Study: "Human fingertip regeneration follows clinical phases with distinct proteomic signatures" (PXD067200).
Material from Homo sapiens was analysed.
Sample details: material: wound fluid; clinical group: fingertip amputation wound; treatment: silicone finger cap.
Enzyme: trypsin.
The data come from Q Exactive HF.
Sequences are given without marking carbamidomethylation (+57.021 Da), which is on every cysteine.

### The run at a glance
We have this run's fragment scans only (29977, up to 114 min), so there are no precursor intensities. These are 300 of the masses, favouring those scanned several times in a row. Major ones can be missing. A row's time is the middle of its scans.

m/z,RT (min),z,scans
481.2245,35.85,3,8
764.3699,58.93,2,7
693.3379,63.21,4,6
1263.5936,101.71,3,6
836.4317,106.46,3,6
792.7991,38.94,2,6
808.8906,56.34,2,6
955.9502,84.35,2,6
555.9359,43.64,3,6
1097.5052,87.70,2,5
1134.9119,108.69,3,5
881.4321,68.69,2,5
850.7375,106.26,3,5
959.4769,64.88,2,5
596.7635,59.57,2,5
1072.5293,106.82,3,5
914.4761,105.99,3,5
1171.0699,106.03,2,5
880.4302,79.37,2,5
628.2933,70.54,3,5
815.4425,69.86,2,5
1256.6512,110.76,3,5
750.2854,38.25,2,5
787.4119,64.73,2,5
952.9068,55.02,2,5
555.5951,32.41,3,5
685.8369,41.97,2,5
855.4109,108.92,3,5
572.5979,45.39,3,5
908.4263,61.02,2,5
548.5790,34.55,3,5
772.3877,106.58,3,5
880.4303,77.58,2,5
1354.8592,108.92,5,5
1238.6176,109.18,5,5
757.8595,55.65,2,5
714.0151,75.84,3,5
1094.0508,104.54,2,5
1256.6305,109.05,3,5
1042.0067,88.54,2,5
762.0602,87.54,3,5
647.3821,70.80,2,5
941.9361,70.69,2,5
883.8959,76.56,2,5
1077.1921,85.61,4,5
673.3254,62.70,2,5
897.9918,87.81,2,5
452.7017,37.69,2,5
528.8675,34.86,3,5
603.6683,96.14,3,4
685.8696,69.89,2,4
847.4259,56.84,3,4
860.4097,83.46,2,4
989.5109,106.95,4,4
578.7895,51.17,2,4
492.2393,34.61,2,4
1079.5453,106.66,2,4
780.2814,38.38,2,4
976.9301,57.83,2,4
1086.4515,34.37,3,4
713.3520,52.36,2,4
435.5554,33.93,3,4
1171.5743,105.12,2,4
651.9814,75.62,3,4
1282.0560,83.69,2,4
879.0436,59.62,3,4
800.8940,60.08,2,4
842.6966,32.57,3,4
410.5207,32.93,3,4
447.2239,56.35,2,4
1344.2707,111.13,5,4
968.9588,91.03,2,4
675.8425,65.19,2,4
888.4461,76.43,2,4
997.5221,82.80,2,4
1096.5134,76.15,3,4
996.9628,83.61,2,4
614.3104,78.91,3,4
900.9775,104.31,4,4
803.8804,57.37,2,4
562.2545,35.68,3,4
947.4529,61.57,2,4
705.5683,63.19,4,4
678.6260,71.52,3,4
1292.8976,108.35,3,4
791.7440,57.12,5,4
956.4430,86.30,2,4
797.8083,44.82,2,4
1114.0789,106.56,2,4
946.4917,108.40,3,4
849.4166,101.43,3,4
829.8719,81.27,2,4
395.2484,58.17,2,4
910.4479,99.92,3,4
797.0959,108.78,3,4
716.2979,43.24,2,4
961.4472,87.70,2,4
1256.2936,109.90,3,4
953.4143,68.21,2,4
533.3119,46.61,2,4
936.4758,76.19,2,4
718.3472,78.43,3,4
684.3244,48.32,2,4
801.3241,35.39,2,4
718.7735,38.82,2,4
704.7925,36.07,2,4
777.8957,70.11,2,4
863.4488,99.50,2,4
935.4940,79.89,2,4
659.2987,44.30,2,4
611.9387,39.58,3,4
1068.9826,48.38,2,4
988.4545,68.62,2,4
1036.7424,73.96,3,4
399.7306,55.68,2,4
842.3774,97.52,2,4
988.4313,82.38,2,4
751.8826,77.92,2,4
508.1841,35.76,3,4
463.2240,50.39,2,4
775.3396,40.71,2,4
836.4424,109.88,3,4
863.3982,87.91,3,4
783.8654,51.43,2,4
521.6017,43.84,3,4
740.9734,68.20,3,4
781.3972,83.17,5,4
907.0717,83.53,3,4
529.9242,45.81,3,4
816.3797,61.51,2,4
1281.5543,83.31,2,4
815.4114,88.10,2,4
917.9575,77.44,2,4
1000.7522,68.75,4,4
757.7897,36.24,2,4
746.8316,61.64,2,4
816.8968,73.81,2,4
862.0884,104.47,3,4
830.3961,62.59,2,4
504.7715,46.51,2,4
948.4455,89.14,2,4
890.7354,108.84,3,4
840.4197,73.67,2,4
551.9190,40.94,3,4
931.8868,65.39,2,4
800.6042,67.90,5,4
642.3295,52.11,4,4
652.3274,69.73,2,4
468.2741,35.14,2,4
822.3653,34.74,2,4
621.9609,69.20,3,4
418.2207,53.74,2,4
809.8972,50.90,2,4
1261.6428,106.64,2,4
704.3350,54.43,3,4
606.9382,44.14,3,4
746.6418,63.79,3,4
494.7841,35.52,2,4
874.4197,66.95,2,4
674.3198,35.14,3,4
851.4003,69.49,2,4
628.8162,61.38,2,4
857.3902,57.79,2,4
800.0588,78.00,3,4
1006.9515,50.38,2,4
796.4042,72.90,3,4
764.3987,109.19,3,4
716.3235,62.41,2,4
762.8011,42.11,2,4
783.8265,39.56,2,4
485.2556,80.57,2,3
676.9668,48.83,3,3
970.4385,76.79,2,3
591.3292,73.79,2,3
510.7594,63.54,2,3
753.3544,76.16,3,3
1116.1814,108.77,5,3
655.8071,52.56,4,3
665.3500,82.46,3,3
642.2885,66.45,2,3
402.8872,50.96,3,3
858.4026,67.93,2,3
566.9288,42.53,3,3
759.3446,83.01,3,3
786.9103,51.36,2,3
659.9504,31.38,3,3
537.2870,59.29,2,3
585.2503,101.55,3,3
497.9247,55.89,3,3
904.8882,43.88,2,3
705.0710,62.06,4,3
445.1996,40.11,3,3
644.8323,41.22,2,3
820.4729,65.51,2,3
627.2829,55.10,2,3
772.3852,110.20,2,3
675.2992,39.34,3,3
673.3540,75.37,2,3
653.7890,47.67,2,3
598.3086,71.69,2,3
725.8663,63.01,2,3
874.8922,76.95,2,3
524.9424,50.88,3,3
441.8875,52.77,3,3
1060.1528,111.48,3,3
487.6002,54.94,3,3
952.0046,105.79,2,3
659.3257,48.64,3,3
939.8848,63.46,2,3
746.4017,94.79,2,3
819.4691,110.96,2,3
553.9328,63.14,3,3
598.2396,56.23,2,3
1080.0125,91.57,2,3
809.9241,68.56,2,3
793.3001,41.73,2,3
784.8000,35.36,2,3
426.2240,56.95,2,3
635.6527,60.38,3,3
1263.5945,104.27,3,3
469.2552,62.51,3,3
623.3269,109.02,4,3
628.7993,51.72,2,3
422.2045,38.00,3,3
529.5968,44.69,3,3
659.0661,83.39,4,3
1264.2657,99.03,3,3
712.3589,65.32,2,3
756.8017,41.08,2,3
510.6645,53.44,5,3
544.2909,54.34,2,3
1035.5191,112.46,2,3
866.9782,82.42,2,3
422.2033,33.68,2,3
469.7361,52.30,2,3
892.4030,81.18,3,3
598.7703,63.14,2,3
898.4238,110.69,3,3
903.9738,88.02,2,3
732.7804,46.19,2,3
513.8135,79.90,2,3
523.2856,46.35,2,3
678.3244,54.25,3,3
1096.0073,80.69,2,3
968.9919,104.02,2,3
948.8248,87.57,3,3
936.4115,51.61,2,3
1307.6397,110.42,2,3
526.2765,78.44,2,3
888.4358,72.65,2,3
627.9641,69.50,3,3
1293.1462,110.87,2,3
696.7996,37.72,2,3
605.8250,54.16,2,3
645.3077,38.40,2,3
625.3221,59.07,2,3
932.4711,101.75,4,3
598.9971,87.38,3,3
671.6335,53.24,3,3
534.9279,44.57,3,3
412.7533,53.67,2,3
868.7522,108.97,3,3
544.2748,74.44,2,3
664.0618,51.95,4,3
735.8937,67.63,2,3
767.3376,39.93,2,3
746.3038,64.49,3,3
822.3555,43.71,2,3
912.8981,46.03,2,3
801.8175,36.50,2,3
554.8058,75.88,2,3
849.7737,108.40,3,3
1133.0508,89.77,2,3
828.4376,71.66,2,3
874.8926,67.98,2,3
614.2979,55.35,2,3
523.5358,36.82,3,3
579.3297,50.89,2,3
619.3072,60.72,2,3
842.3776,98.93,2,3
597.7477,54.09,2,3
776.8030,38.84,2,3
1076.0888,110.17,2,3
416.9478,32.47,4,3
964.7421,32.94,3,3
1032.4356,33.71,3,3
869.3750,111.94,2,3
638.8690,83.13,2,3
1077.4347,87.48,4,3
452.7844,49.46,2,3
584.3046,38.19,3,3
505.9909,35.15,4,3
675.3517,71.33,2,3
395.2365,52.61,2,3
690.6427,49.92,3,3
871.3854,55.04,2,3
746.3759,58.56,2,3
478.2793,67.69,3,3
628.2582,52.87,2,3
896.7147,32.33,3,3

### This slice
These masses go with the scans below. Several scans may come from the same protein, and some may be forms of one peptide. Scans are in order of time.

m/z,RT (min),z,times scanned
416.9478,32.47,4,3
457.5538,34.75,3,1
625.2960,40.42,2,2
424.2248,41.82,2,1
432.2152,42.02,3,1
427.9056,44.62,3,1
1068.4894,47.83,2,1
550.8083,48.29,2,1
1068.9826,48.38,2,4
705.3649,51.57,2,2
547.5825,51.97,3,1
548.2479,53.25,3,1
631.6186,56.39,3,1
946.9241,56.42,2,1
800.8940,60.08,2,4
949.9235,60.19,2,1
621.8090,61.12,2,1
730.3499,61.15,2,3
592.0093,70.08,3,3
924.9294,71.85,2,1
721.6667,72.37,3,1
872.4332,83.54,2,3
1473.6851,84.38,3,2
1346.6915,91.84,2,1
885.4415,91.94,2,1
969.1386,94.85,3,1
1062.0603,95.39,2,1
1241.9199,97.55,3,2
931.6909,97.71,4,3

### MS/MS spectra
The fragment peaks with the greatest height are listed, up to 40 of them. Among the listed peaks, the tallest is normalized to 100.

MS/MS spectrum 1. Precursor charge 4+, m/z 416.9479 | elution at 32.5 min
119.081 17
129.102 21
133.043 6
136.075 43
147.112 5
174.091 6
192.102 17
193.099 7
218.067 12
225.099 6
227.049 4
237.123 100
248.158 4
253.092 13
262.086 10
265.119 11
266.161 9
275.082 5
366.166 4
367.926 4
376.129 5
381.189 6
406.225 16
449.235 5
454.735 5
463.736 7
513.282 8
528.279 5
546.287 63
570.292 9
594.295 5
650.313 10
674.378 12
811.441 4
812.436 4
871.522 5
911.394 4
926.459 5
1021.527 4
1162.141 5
Top hit: TYTCNVDHKPSNTK, near certain
Protein: Immunoglobulin heavy constant gamma 2 (IGHG2, P01859) (or a close relative)
Peak identities: {"y1": 147.11, "y2": 248.16, "y4": 449.24, "y5": 546.29, "y6": 674.38, "y7": 811.44, "y7++": 406.23, "y8": 926.46, "y8++": 463.74, "y9++": 513.28, "y10++": 570.29, "y11++": 650.31, "b2": 265.12, "b3": 366.17, "y1-H2O": 129.10, "y5-H2O": 528.28, "y8-H2O++": 454.74, "a2": 237.12, "int. DH-CO": 225.10, "int. DH": 253.09, "int. TC": 262.09, "int. HK": 266.16, "int. CN": 275.08, "int. TCN": 376.13, "int. DHK": 381.19, "imm. C(cam)": 133.04, "imm. Y": 136.08}

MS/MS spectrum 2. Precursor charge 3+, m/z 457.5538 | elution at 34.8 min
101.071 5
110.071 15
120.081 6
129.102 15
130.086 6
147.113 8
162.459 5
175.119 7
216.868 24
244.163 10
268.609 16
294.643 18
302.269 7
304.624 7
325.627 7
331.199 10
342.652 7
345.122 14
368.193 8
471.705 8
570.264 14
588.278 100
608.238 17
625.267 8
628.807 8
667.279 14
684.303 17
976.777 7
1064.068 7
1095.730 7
Top hit: NPSRN(+0.98)NVPCSPK, toss-up; alternatively NPSRNN(+0.98)VPCSPK, toss-up; alternatively N(+0.98)PSRNNVPCSPK, long shot
The peaks do not settle the modification site.
Protein: Complement C4-A (C4A, P0C0L4) (or a close relative)
Peak identities for the leading candidate: {"y1": 147.11, "y2": 244.16, "y3": 331.20, "y5": 588.28, "y5++": 294.64, "y11++": 628.81, "b5": 570.26, "b6": 684.30, "b6++": 342.65, "y1-H2O": 129.10, "y1-NH3": 130.09, "b6-NH3": 667.28, "int. PCS": 345.12}

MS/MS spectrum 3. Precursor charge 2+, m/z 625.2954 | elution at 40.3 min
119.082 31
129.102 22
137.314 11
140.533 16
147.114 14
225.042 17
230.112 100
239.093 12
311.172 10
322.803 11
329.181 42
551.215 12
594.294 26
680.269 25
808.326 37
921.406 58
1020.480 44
Top hit: TQVIQESCER, near certain
Protein: C-X-C chemokine receptor type 1 (CXCR1, P25024)
Peak identities: {"y4": 551.22, "y5": 680.27, "y6": 808.33, "y7": 921.41, "y8": 1020.48, "b2": 230.11, "b3": 329.18, "b3-H2O": 311.17}

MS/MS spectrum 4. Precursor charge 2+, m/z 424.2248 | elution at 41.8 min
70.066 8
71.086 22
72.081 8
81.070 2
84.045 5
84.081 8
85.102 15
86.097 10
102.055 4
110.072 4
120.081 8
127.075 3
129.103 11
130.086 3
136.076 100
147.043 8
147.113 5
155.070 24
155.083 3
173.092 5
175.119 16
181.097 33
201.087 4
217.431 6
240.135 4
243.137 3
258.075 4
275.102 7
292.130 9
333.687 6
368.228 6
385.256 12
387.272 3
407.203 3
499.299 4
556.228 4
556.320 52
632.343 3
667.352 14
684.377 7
Top hit: YQGNPLR, near certain
Protein: Attractin (ATRN, O75882)
Peak identities: {"y1": 175.12, "y3": 385.26, "y4": 499.30, "y5": 556.32, "y6": 684.38, "b2": 292.13, "y3-NH3": 368.23, "y6-NH3": 667.35, "b2-NH3": 275.10, "imm. P": 70.07, "imm. Q-NH3": 84.05, "imm. L/I": 86.10, "imm. Y": 136.08}

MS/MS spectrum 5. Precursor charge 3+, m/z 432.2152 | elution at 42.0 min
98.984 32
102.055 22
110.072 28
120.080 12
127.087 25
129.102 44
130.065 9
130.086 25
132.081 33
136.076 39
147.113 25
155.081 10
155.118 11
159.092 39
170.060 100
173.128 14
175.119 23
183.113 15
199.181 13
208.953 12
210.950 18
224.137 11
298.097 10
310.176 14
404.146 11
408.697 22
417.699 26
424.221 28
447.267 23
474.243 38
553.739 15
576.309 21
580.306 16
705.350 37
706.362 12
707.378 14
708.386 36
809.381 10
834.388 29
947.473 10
Top hit: M(+15.99)SLIEEEGSKR, near certain
Protein: Glycogen phosphorylase, liver form (PYGL, P06737)
Peak identities: {"y1": 175.12, "y4": 447.27, "y4++": 224.14, "y5": 576.31, "y6": 705.35, "y7": 834.39, "y7++": 417.70, "y8": 947.47, "y8++": 474.24, "y7-H2O++": 408.70, "imm. E": 102.06}

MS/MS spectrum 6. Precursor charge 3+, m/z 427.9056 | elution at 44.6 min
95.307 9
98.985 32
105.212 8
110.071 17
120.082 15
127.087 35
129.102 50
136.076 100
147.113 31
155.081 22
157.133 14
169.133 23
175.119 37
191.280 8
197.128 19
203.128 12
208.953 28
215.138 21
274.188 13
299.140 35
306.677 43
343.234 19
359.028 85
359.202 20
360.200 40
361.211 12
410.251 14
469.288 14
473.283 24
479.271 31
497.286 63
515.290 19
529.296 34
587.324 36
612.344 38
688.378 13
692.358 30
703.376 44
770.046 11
Top hit: RVPGSPTNLANR, near certain
Protein: Basement membrane-specific heparan sulfate proteoglycan core protein (HSPG2, P98160)
Peak identities: {"y1": 175.12, "y3": 360.20, "y4": 473.28, "y5": 587.32, "y6": 688.38, "b4": 410.25, "b5": 497.29, "b5-H2O": 479.27, "a5": 469.29}

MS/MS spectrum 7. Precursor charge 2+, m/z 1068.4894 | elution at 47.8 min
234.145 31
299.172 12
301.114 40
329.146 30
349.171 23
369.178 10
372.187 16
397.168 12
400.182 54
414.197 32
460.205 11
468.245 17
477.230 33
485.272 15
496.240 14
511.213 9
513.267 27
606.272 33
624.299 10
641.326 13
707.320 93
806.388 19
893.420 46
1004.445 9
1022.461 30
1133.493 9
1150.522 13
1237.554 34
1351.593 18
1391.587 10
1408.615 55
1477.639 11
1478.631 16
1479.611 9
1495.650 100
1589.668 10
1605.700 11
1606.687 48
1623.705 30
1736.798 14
Top hit: VDNALQSGNSQESVTEQDSK, near certain
Protein: Immunoglobulin kappa light chain (P0DOX7) (or a close relative)
Peak identities: {"y2": 234.15, "y3": 349.17, "y4": 477.23, "y5": 606.27, "y6": 707.32, "y7": 806.39, "y8": 893.42, "y9": 1022.46, "y10": 1150.52, "y11": 1237.55, "y12": 1351.59, "y13": 1408.62, "y14": 1495.65, "y15": 1623.71, "y16": 1736.80, "b3": 329.15, "b4": 400.18, "b5": 513.27, "b6": 641.33, "y4-NH3": 460.21, "y9-H2O": 1004.45, "y10-NH3": 1133.49, "y13-NH3": 1391.59, "y14-H2O": 1477.64, "y14-NH3": 1478.63, "y15-H2O": 1605.70, "y15-NH3": 1606.69, "b5-NH3": 496.24, "b6-NH3": 624.30, "a4": 372.19, "a5": 485.27, "int. NAL": 299.17, "int. DNA": 301.11, "int. DNAL": 414.20}

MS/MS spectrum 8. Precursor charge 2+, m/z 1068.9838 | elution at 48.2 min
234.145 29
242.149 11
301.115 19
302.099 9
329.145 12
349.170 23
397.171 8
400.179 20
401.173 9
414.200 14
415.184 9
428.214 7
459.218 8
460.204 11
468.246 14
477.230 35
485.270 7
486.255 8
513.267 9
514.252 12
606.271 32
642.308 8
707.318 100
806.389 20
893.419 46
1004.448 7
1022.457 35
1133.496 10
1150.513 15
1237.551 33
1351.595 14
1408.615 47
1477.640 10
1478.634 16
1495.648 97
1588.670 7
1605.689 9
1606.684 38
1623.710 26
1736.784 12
Top hit: VDNALQSGNSQESVTEQDSK at M+1, toss-up; alternatively VDN(+0.98)ALQSGNSQESVTEQDSK, long shot
The 1 Da shift has two readings: isotope or deamidation.
Protein: Immunoglobulin kappa light chain (P0DOX7) (or a close relative), if the peptide is right
Peak identities for the leading candidate: {"y2": 234.15, "y3": 349.17, "y4": 477.23, "y5": 606.27, "y6": 707.32, "y7": 806.39, "y8": 893.42, "y9": 1022.46, "y10": 1150.51, "y11": 1237.55, "y12": 1351.60, "y13": 1408.62, "y14": 1495.65, "y15": 1623.71, "y16": 1736.78, "b3": 329.15, "b4": 400.18, "b5": 513.27, "y4-H2O": 459.22, "y4-NH3": 460.20, "y9-H2O": 1004.45, "y10-NH3": 1133.50, "y14-H2O": 1477.64, "y14-NH3": 1478.63, "y15-H2O": 1605.69, "y15-NH3": 1606.68, "a5": 485.27, "int. LQ": 242.15, "int. DNA": 301.12, "int. DNAL": 414.20}

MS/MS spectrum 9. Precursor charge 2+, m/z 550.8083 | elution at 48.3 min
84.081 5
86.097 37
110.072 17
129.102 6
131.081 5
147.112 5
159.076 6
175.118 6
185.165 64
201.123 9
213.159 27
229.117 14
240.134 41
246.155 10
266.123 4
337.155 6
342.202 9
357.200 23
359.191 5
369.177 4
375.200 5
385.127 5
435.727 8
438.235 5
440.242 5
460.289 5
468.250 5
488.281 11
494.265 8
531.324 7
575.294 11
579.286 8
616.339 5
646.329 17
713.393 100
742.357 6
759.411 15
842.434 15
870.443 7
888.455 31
Top hit: LVELAHQYK, near certain
Protein: Apolipoprotein B-100 (APOB, P04114)
Peak identities: {"y1": 147.11, "y3": 438.24, "y4": 575.29, "y5": 646.33, "y6": 759.41, "y7": 888.46, "y8++": 494.27, "b2": 213.16, "b3": 342.20, "y1-H2O": 129.10, "y7-H2O": 870.44, "y7-H2O++": 435.73, "a2": 185.17, "int. VE-CO": 201.12, "int. VE": 229.12, "int. HQ": 266.12, "imm. K-NH3": 84.08, "imm. L/I": 86.10, "imm. H": 110.07}

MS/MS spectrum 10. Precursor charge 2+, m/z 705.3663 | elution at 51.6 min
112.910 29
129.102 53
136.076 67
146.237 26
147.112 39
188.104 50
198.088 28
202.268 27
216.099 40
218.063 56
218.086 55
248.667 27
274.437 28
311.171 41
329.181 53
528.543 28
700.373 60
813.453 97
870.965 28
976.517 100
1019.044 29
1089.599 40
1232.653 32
Top hit: unknown

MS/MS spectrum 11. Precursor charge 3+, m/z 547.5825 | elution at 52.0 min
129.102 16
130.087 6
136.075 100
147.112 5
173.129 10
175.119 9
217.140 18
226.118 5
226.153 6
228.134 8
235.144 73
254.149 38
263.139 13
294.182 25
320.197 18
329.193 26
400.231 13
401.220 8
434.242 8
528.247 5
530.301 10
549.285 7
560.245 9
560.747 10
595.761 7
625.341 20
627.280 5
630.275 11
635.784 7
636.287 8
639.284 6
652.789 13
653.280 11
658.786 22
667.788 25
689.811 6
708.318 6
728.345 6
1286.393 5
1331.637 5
Top hit: YVTSAPM(+15.99)PEPQAPGR with an aluminium ion in place of three protons (+23.958 Da) (unlocalised), very likely
Protein: Immunoglobulin heavy constant mu (IGHM, P01871) (or a close relative)
Peak identities: {"y1": 175.12, "y3": 329.19, "y4": 400.23, "y6": 625.34, "y10++": 560.25, "y11++": 595.76, "y12++": 639.28, "y13++": 689.81, "b2": 263.14, "y10-CH4SO++": 528.25, "y12-H2O++": 630.28, "a2": 235.14, "int. PQ": 226.12, "imm. Y": 136.08, "y10++ isotope": 560.75}

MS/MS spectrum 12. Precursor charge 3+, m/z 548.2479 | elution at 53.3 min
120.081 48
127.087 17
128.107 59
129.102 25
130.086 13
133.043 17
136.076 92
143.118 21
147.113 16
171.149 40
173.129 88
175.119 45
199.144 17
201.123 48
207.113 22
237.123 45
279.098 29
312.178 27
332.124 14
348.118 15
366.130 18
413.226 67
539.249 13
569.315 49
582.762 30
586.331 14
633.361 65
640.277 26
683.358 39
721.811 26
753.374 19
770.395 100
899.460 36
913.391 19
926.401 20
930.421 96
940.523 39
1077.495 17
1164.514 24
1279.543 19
Top hit: VTYDSFCSNGVTHR, near certain
Protein: Integrin beta-2 (ITGB2, P05107)
Peak identities: {"y1": 175.12, "y2": 312.18, "y3": 413.23, "y3++": 207.11, "y5": 569.32, "y6": 683.36, "y7": 770.40, "y8": 930.42, "y9": 1077.50, "y9++": 539.25, "y10": 1164.51, "y10++": 582.76, "y11": 1279.54, "y11++": 640.28, "y12++": 721.81, "b2": 201.12, "y7-NH3": 753.37, "y8-NH3": 913.39, "a2": 173.13, "int. YD": 279.10, "int. YDS-H2O": 348.12, "int. YDS": 366.13, "imm. F": 120.08, "imm. C(cam)": 133.04, "imm. Y": 136.08}

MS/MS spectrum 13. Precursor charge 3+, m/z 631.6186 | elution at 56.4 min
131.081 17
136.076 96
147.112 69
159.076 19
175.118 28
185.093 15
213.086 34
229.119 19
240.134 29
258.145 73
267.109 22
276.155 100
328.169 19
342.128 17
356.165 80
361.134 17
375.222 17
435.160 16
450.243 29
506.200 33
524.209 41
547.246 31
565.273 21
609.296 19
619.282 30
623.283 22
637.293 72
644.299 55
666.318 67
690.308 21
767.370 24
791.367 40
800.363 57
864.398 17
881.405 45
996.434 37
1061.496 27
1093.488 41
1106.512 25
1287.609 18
Top hit: EHEGAIYPDNTTDFQR, near certain
Protein: Ceruloplasmin (CP, P00450)
Peak identities: {"y1": 175.12, "y3": 450.24, "y4": 565.27, "y5": 666.32, "y6": 767.37, "y7": 881.41, "y8": 996.43, "y9": 1093.49, "y9++": 547.25, "b2": 267.11, "b5": 524.21, "b6": 637.29, "b7": 800.36, "y7-NH3": 864.40, "b4-H2O": 435.16, "b5-H2O": 506.20, "b6-H2O": 619.28, "a6": 609.30, "int. PD-CO": 185.09, "int. PD": 213.09, "imm. Y": 136.08}

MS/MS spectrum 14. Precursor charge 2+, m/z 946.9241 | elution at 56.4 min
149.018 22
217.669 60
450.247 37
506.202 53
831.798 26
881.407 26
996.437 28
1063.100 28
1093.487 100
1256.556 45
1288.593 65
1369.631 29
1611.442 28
Same neutral mass as scan 13, at another charge and at about the same time. Shared peaks include that scan's y3, y7, y8 and y9.
Top hit: EHEGAIYPDNTTDFQR, very likely
Protein: Ceruloplasmin (CP, P00450)
Peak identities: {"y3": 450.25, "y7": 881.41, "y8": 996.44, "y9": 1093.49, "y10": 1256.56, "y11": 1369.63, "b5-H2O": 506.20}

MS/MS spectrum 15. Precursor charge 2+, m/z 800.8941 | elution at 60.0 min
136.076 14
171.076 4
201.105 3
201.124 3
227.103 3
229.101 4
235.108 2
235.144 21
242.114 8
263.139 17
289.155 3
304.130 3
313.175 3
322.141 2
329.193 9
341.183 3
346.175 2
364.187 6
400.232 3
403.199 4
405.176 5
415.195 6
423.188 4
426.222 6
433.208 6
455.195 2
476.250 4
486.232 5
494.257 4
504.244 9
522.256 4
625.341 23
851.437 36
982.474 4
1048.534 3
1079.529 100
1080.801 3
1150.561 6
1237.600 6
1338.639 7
Compared with scan 11, the neutral mass is about 39.95 Da lighter. Shared peaks include scan 11's b2, y3, y4 and y6.
Top hit: YVTSAPMPEPQAPGR, near certain
Protein: Immunoglobulin heavy constant mu (IGHM, P01871) (or a close relative)
Peak identities: {"y3": 329.19, "y4": 400.23, "y6": 625.34, "y8": 851.44, "y8++": 426.22, "y9": 982.47, "y10": 1079.53, "y11": 1150.56, "y12": 1237.60, "y13": 1338.64, "b2": 263.14, "b3": 364.19, "b5": 522.26, "b3-H2O": 346.18, "b4-H2O": 433.21, "b5-H2O": 504.24, "a2": 235.14, "a5": 494.26, "int. PM-CO": 201.11, "int. VT": 201.12, "int. PE": 227.10, "int. PM": 229.10, "int. PMPE": 455.20, "imm. Y": 136.08}

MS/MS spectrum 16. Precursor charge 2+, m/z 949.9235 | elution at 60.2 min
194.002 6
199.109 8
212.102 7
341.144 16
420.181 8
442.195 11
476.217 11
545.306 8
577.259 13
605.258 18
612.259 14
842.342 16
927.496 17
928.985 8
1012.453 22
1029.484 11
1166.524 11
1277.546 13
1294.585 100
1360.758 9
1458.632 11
Top hit: TPENYPNAGLTENYCR, very likely
Protein: Apolipoprotein(a) (LPA, P08519)
Peak identities: {"y4": 612.26, "y6": 842.34, "y8": 1012.45, "y11": 1294.59, "b2": 199.11, "b4": 442.20, "b5": 605.26, "y11-NH3": 1277.55, "a5": 577.26, "int. PN": 212.10, "int. PEN": 341.14}

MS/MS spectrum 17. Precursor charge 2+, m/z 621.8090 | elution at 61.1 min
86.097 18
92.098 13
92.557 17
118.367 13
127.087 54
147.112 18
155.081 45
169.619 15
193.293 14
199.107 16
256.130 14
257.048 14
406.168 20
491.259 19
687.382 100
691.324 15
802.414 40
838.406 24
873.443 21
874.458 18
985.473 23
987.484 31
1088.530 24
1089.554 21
Top hit: GPTNADPVCLAK, near certain
Protein: Ceruloplasmin (CP, P00450)
Peak identities: {"y1": 147.11, "y4": 491.26, "y6": 687.38, "y7": 802.41, "y8": 873.44, "y9": 987.48, "y10": 1088.53, "b2": 155.08, "b3": 256.13, "a2": 127.09, "int. PT": 199.11, "imm. L/I": 86.10}

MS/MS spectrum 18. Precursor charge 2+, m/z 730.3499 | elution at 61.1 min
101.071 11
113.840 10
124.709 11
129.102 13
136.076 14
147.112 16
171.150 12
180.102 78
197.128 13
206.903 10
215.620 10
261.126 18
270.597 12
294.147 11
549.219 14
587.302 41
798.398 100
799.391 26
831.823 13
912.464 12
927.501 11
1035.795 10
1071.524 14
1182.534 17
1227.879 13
Top hit: LM(+15.99)QCLPNPEDVK, near certain
Protein: C4b-binding protein alpha chain (C4BPA, P04003)
Peak identities: {"y1": 147.11, "y5": 587.30, "y7": 798.40, "y9": 1071.52, "b2": 261.13, "b4": 549.22, "y1-H2O": 129.10, "y10-NH3": 1182.53, "b2-CH4SO": 197.13, "imm. Q": 101.07}

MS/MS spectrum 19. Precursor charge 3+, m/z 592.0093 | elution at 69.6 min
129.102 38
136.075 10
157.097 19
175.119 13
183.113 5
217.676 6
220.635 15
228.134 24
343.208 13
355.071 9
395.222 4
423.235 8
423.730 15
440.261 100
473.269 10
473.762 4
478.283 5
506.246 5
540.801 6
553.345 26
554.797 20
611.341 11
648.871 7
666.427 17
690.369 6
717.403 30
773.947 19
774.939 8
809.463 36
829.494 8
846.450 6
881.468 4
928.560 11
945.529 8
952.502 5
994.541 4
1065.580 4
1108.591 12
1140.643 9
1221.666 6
Top hit: GVALHRPDVYLLPPAR, near certain
Protein: Immunoglobulin heavy constant mu (IGHM, P01871) (or a close relative)
Peak identities: {"y1": 175.12, "y3": 343.21, "y4": 440.26, "y4++": 220.64, "y5": 553.35, "y6": 666.43, "y7": 829.49, "y8": 928.56, "y10": 1140.64, "y11++": 648.87, "y12++": 717.40, "y13++": 773.95, "y14++": 809.46, "b2": 157.10, "b3": 228.13, "b5": 478.28, "b8": 846.45, "b8++": 423.73, "b9": 945.53, "b9++": 473.27, "b10": 1108.59, "b10++": 554.80, "b11": 1221.67, "b11++": 611.34, "y4-NH3": 423.24, "a2": 129.10, "int. HRPD": 506.25, "imm. Y": 136.08}

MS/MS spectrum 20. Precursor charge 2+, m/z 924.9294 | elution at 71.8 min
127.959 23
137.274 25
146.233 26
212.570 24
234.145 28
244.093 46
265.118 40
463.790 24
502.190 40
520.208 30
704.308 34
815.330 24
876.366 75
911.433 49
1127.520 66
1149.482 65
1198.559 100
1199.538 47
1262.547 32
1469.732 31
Top hit: EYSGTIASEANTYLN(+0.98)SK, toss-up; alternatively EYSGTIASEAN(+0.98)TYLNSK, long shot
The peaks do not settle the modification site.
Protein: Apolipoprotein B-100 (APOB, P04114)
Peak identities for the leading candidate: {"y2": 234.15, "y10": 1127.52, "y11": 1198.56, "b5-H2O": 520.21, "a2": 265.12}

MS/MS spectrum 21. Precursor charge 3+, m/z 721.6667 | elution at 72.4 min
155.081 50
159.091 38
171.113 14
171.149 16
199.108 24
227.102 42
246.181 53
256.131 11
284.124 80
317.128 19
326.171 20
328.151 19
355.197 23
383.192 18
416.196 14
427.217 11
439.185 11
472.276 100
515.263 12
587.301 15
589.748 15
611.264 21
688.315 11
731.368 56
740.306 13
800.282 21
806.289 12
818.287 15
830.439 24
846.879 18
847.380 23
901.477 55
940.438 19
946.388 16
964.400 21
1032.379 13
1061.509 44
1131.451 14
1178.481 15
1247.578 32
Top hit: TPEVTCVVVDVSHEDPEVK with an aluminium ion in place of three protons (+23.958 Da) (unlocalised), very likely
Protein: Immunoglobulin gamma-1 heavy chain (P0DOX5) (or a close relative)
Peak identities: {"y2": 246.18, "y4": 472.28, "y5": 611.26, "y6": 740.31, "y7++": 439.19, "y8": 964.40, "y10": 1178.48, "y10++": 589.75, "b2": 199.11, "b3": 328.15, "b4": 427.22, "y8-H2O": 946.39, "a2": 171.11, "int. PEV": 326.17}

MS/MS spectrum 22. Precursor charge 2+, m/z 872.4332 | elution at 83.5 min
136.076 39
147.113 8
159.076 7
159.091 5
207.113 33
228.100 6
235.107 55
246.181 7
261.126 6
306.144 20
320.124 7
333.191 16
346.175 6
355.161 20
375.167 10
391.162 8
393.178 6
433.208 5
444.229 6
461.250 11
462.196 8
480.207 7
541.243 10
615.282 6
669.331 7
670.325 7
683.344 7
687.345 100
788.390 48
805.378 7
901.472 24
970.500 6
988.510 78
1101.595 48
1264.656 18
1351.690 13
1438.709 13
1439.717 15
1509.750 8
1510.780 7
Top hit: YAASSYLSLTPEQWK, near certain
Protein: Immunoglobulin lambda constant 2 (IGLC2, P0DOY2) (or a close relative)
Peak identities: {"y1": 147.11, "y2": 333.19, "y3": 461.25, "y5": 687.35, "y6": 788.39, "y7": 901.47, "y8": 988.51, "y9": 1101.60, "y10": 1264.66, "y11": 1351.69, "y12": 1438.71, "y13": 1509.75, "b2": 235.11, "b3": 306.14, "b4": 393.18, "b5": 480.21, "y3-NH3": 444.23, "y5-H2O": 669.33, "y5-NH3": 670.33, "y8-H2O": 970.50, "b4-H2O": 375.17, "b5-H2O": 462.20, "a2": 207.11, "int. AS": 159.08, "int. PEQ": 355.16, "int. PEQW": 541.24, "imm. Y": 136.08, "imm. W": 159.09, "y12 isotope": 1439.72}

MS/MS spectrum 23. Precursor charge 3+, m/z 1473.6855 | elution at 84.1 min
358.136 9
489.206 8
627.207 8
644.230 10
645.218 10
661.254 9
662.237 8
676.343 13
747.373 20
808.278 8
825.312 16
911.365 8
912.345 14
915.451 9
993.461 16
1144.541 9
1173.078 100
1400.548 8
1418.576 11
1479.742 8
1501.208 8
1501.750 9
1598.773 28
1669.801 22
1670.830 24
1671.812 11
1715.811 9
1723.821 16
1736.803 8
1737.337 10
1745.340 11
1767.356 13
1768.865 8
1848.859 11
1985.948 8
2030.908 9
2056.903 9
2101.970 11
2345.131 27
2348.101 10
Top hit: NNEGTYYSPNYN(+0.98)PQSRSVPPSASHVAPTETFTYEWTVPK at M+2, long shot; alternatively NNEGTYYSPN(+0.98)YNPQSRSVPPSASHVAPTETFTYEWTVPK at M+2, long shot; alternatively NNEGTYYSPNYNPQ(+0.98)SRSVPPSASHVAPTETFTYEWTVPK at M+2, long shot
Protein: Ceruloplasmin (CP, P00450), if the peptide is right
Peak identities for the leading candidate: {"y12": 1501.75, "y13": 1598.77, "y14": 1669.80, "y15": 1768.87, "y21": 2345.13, "y21++": 1173.08, "b3": 358.14, "b12": 1418.58, "b6-H2O": 661.25, "b6-NH3": 662.24, "b7-NH3": 825.31, "b8-H2O": 911.37, "b8-NH3": 912.35, "b12-H2O": 1400.55}

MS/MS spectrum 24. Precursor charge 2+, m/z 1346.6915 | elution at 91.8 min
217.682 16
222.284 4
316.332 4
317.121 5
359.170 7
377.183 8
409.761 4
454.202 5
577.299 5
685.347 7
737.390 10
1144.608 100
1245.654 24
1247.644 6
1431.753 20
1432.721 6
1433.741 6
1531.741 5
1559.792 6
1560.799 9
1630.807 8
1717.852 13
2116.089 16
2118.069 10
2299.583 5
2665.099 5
Top hit: FTQVTPTSLSAQWTPPNVQLTGYR, very likely
Protein: Fibronectin (FN1, P02751)
Peak identities: {"y6": 737.39, "y10": 1144.61, "y11": 1245.65, "y12": 1431.75, "y13": 1559.79, "y14": 1630.81, "y15": 1717.85, "y19": 2116.09, "b3": 377.18, "b5": 577.30, "b3-H2O": 359.17, "b14-NH3": 1531.74, "y13 isotope": 1560.80}

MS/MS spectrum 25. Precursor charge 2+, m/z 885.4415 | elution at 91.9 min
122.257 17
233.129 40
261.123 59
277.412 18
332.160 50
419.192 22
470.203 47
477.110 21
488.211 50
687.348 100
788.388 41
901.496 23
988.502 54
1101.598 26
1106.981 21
Relative to scan 22, this peptide measures about 26.02 Da heavier. The peaks in common include scan 22's y5, y6, y8 and y9. Moved by the same mass: that scan's b2 to 261.12, b3 to 332.16, b4 to 419.19.
Top hit: (+26.02)-YAASSYLSLTPEQWK, very likely
Protein: Immunoglobulin lambda constant 2 (IGLC2, P0DOY2) (or a close relative)
Peak identities: {"y5": 687.35, "y6": 788.39, "y8": 988.50, "y9": 1101.60, "b2": 261.12, "b3": 332.16, "b4": 419.19, "b5-H2O": 488.21, "a2": 233.13}

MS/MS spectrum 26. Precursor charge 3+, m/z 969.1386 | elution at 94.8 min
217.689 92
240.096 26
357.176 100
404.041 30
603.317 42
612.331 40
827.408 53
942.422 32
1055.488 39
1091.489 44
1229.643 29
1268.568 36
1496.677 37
Top hit: VEQIAAIAQELNELDYYDSHNVNTR, very likely
Protein: Alpha-actinin-4 (ACTN4, O43707)
Peak identities: {"y5": 603.32, "y7": 827.41, "y8": 942.42, "y10": 1268.57, "y12": 1496.68, "y17++": 1055.49, "b3": 357.18, "b6": 612.33}

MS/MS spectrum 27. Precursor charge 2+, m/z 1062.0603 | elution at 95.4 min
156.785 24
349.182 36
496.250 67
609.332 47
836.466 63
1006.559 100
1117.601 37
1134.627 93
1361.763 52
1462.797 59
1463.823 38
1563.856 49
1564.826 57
Top hit: DSLSRTTN(+0.98)IQGINLLFSSR, toss-up; alternatively DSLSRTTNIQGINLLFSSR at M+1, long shot; alternatively DSLSRTTNIQ(+0.98)GINLLFSSR, long shot
The 1 Da shift has two readings: isotope or deamidation.
Protein: Complement C4-A (C4A, P0C0L4) (or a close relative)
Peak identities for the leading candidate: {"y3": 349.18, "y4": 496.25, "y5": 609.33, "y7": 836.47, "y9": 1006.56, "y10": 1134.63, "y14": 1564.83, "y10-NH3": 1117.60}

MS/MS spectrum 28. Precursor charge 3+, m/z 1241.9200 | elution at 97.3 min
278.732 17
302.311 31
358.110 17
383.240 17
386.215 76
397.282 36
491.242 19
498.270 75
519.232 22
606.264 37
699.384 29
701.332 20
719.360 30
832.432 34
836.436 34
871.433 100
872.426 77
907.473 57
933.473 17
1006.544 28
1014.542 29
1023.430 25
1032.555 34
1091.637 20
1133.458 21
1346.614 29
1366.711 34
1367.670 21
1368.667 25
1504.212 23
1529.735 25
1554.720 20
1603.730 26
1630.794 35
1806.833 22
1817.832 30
Top hit: YFAHSILTVSEEEWNTGETYTCVVAHEALPNR, very likely
Protein: Immunoglobulin heavy constant mu (IGHM, P01871)
Peak identities: {"y3": 386.22, "y6": 699.38, "y7": 836.44, "y8": 907.47, "y9": 1006.54, "y12": 1366.71, "y13": 1529.74, "y14": 1630.79, "y23++": 1346.61, "b4": 519.23, "b5": 606.26, "b6": 719.36, "b7": 832.43, "b8": 933.47, "b9": 1032.56, "b15": 1806.83, "y15-H2O++": 871.43, "b6-H2O": 701.33, "b9-H2O": 1014.54, "a4": 491.24}

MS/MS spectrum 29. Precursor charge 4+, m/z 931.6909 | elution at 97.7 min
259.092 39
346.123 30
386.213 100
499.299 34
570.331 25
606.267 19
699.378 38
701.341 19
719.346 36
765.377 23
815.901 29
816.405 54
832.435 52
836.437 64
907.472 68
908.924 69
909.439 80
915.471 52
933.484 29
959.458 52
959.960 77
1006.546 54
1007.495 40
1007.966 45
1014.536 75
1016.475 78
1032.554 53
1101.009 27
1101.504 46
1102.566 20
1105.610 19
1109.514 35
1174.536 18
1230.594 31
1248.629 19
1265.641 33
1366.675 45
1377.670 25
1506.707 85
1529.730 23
The same neutral mass as scan 28, in a different charge state and at about the same time. The peaks in common include scan 28's b8, b9, y3, y6, y7, y8, y9 and y13.
Top hit: YFAHSILTVSEEEWNTGETYTCVVAHEALPNR, near certain
Protein: Immunoglobulin heavy constant mu (IGHM, P01871)
Peak identities: {"y3": 386.21, "y4": 499.30, "y5": 570.33, "y6": 699.38, "y7": 836.44, "y8": 907.47, "y9": 1006.55, "y10": 1105.61, "y11": 1265.64, "y12": 1366.68, "y13": 1529.73, "y13++": 765.38, "y14++": 815.90, "y16++": 908.92, "y17++": 959.46, "y18++": 1016.48, "y19++": 1109.51, "b5": 606.27, "b6": 719.35, "b7": 832.44, "b8": 933.48, "b9": 1032.55, "b11": 1248.63, "b12": 1377.67, "b13": 1506.71, "y18-NH3++": 1007.97, "y19-NH3++": 1101.01, "b6-H2O": 701.34, "b8-H2O": 915.47, "b9-H2O": 1014.54, "b11-H2O": 1230.59, "int. EE": 259.09, "int. SEE": 346.12, "y14++ isotope": 816.41, "y17++ isotope": 959.96, "y19-NH3++ isotope": 1101.50}

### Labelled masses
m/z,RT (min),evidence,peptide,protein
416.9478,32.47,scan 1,TYTCNVDHKPSNTK,IGHG2 (or a close relative)
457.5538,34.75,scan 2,NPSRN(+0.98)NVPCSPK (site uncertain),C4A (or a close relative)
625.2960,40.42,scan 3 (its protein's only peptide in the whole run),TQVIQESCER,CXCR1 (rests on one peptide)
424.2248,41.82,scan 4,YQGNPLR,ATRN
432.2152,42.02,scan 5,M(+15.99)SLIEEEGSKR,PYGL
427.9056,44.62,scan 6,RVPGSPTNLANR,HSPG2
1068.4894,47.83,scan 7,VDNALQSGNSQESVTEQDSK,Immunoglobulin kappa light chain (P0DOX7) (or a close relative)
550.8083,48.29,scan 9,LVELAHQYK,APOB
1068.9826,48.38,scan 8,VDNALQSGNSQESVTEQDSK at M+1 (uncertain),"Immunoglobulin kappa light chain (P0DOX7) (or a close relative), if the peptide is right"
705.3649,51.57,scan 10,unknown,-
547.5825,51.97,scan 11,"YVTSAPM(+15.99)PEPQAPGR, carrying an aluminium ion in place of three protons (+23.958 Da) at an undetermined site",IGHM (or a close relative)
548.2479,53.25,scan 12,VTYDSFCSNGVTHR,ITGB2
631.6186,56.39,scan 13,EHEGAIYPDNTTDFQR,CP
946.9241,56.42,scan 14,EHEGAIYPDNTTDFQR,CP
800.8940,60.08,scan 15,YVTSAPMPEPQAPGR,IGHM (or a close relative)
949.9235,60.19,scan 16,TPENYPNAGLTENYCR,LPA
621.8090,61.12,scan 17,GPTNADPVCLAK,CP
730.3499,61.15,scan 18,LM(+15.99)QCLPNPEDVK,C4BPA
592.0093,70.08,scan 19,GVALHRPDVYLLPPAR,IGHM (or a close relative)
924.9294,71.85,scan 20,EYSGTIASEANTYLN(+0.98)SK (site uncertain),APOB
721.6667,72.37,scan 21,"TPEVTCVVVDVSHEDPEVK, carrying an aluminium ion in place of three protons (+23.958 Da) at an undetermined site",Immunoglobulin gamma-1 heavy chain (P0DOX5) (or a close relative)
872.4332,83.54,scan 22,YAASSYLSLTPEQWK,IGLC2 (or a close relative)
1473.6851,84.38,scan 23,NNEGTYYSPNYN(+0.98)PQSRSVPPSASHVAPTETFTYEWTVPK at M+2 (only a guess),"CP, if the peptide is right"
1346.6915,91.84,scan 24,FTQVTPTSLSAQWTPPNVQLTGYR,FN1
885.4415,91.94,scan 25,(+26.02)-YAASSYLSLTPEQWK,IGLC2 (or a close relative)
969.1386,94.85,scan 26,VEQIAAIAQELNELDYYDSHNVNTR,ACTN4
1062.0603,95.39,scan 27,DSLSRTTN(+0.98)IQGINLLFSSR (uncertain),C4A (or a close relative)
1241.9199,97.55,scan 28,YFAHSILTVSEEEWNTGETYTCVVAHEALPNR,IGHM
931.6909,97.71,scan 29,YFAHSILTVSEEEWNTGETYTCVVAHEALPNR,IGHM

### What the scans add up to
- Scans 2 and 27: 2 peptides of Complement C4-A (C4A, P0C0L4). These scans cover residues 60-71 and 119-137 of its 1744 residues. Each could also come from a close relative.
- Scans 9 and 20: 2 peptides of Apolipoprotein B-100 (APOB, P04114). These scans cover residues 2361-2369 and 3508-3524 of its 4563 residues.
- Scans 11, 15, 19, 28 and 29: 3 peptides of Immunoglobulin heavy constant mu (IGHM, P01871). These scans cover residues 323-338 and 377-423 of its 474 residues. 2 of the peptides could also come from a close relative.
- Scans 13, 14 and 17: 2 peptides of Ceruloplasmin (CP, P00450). These scans cover residues 129-144 and 526-537 of its 1065 residues. Scan 23 may belong here too.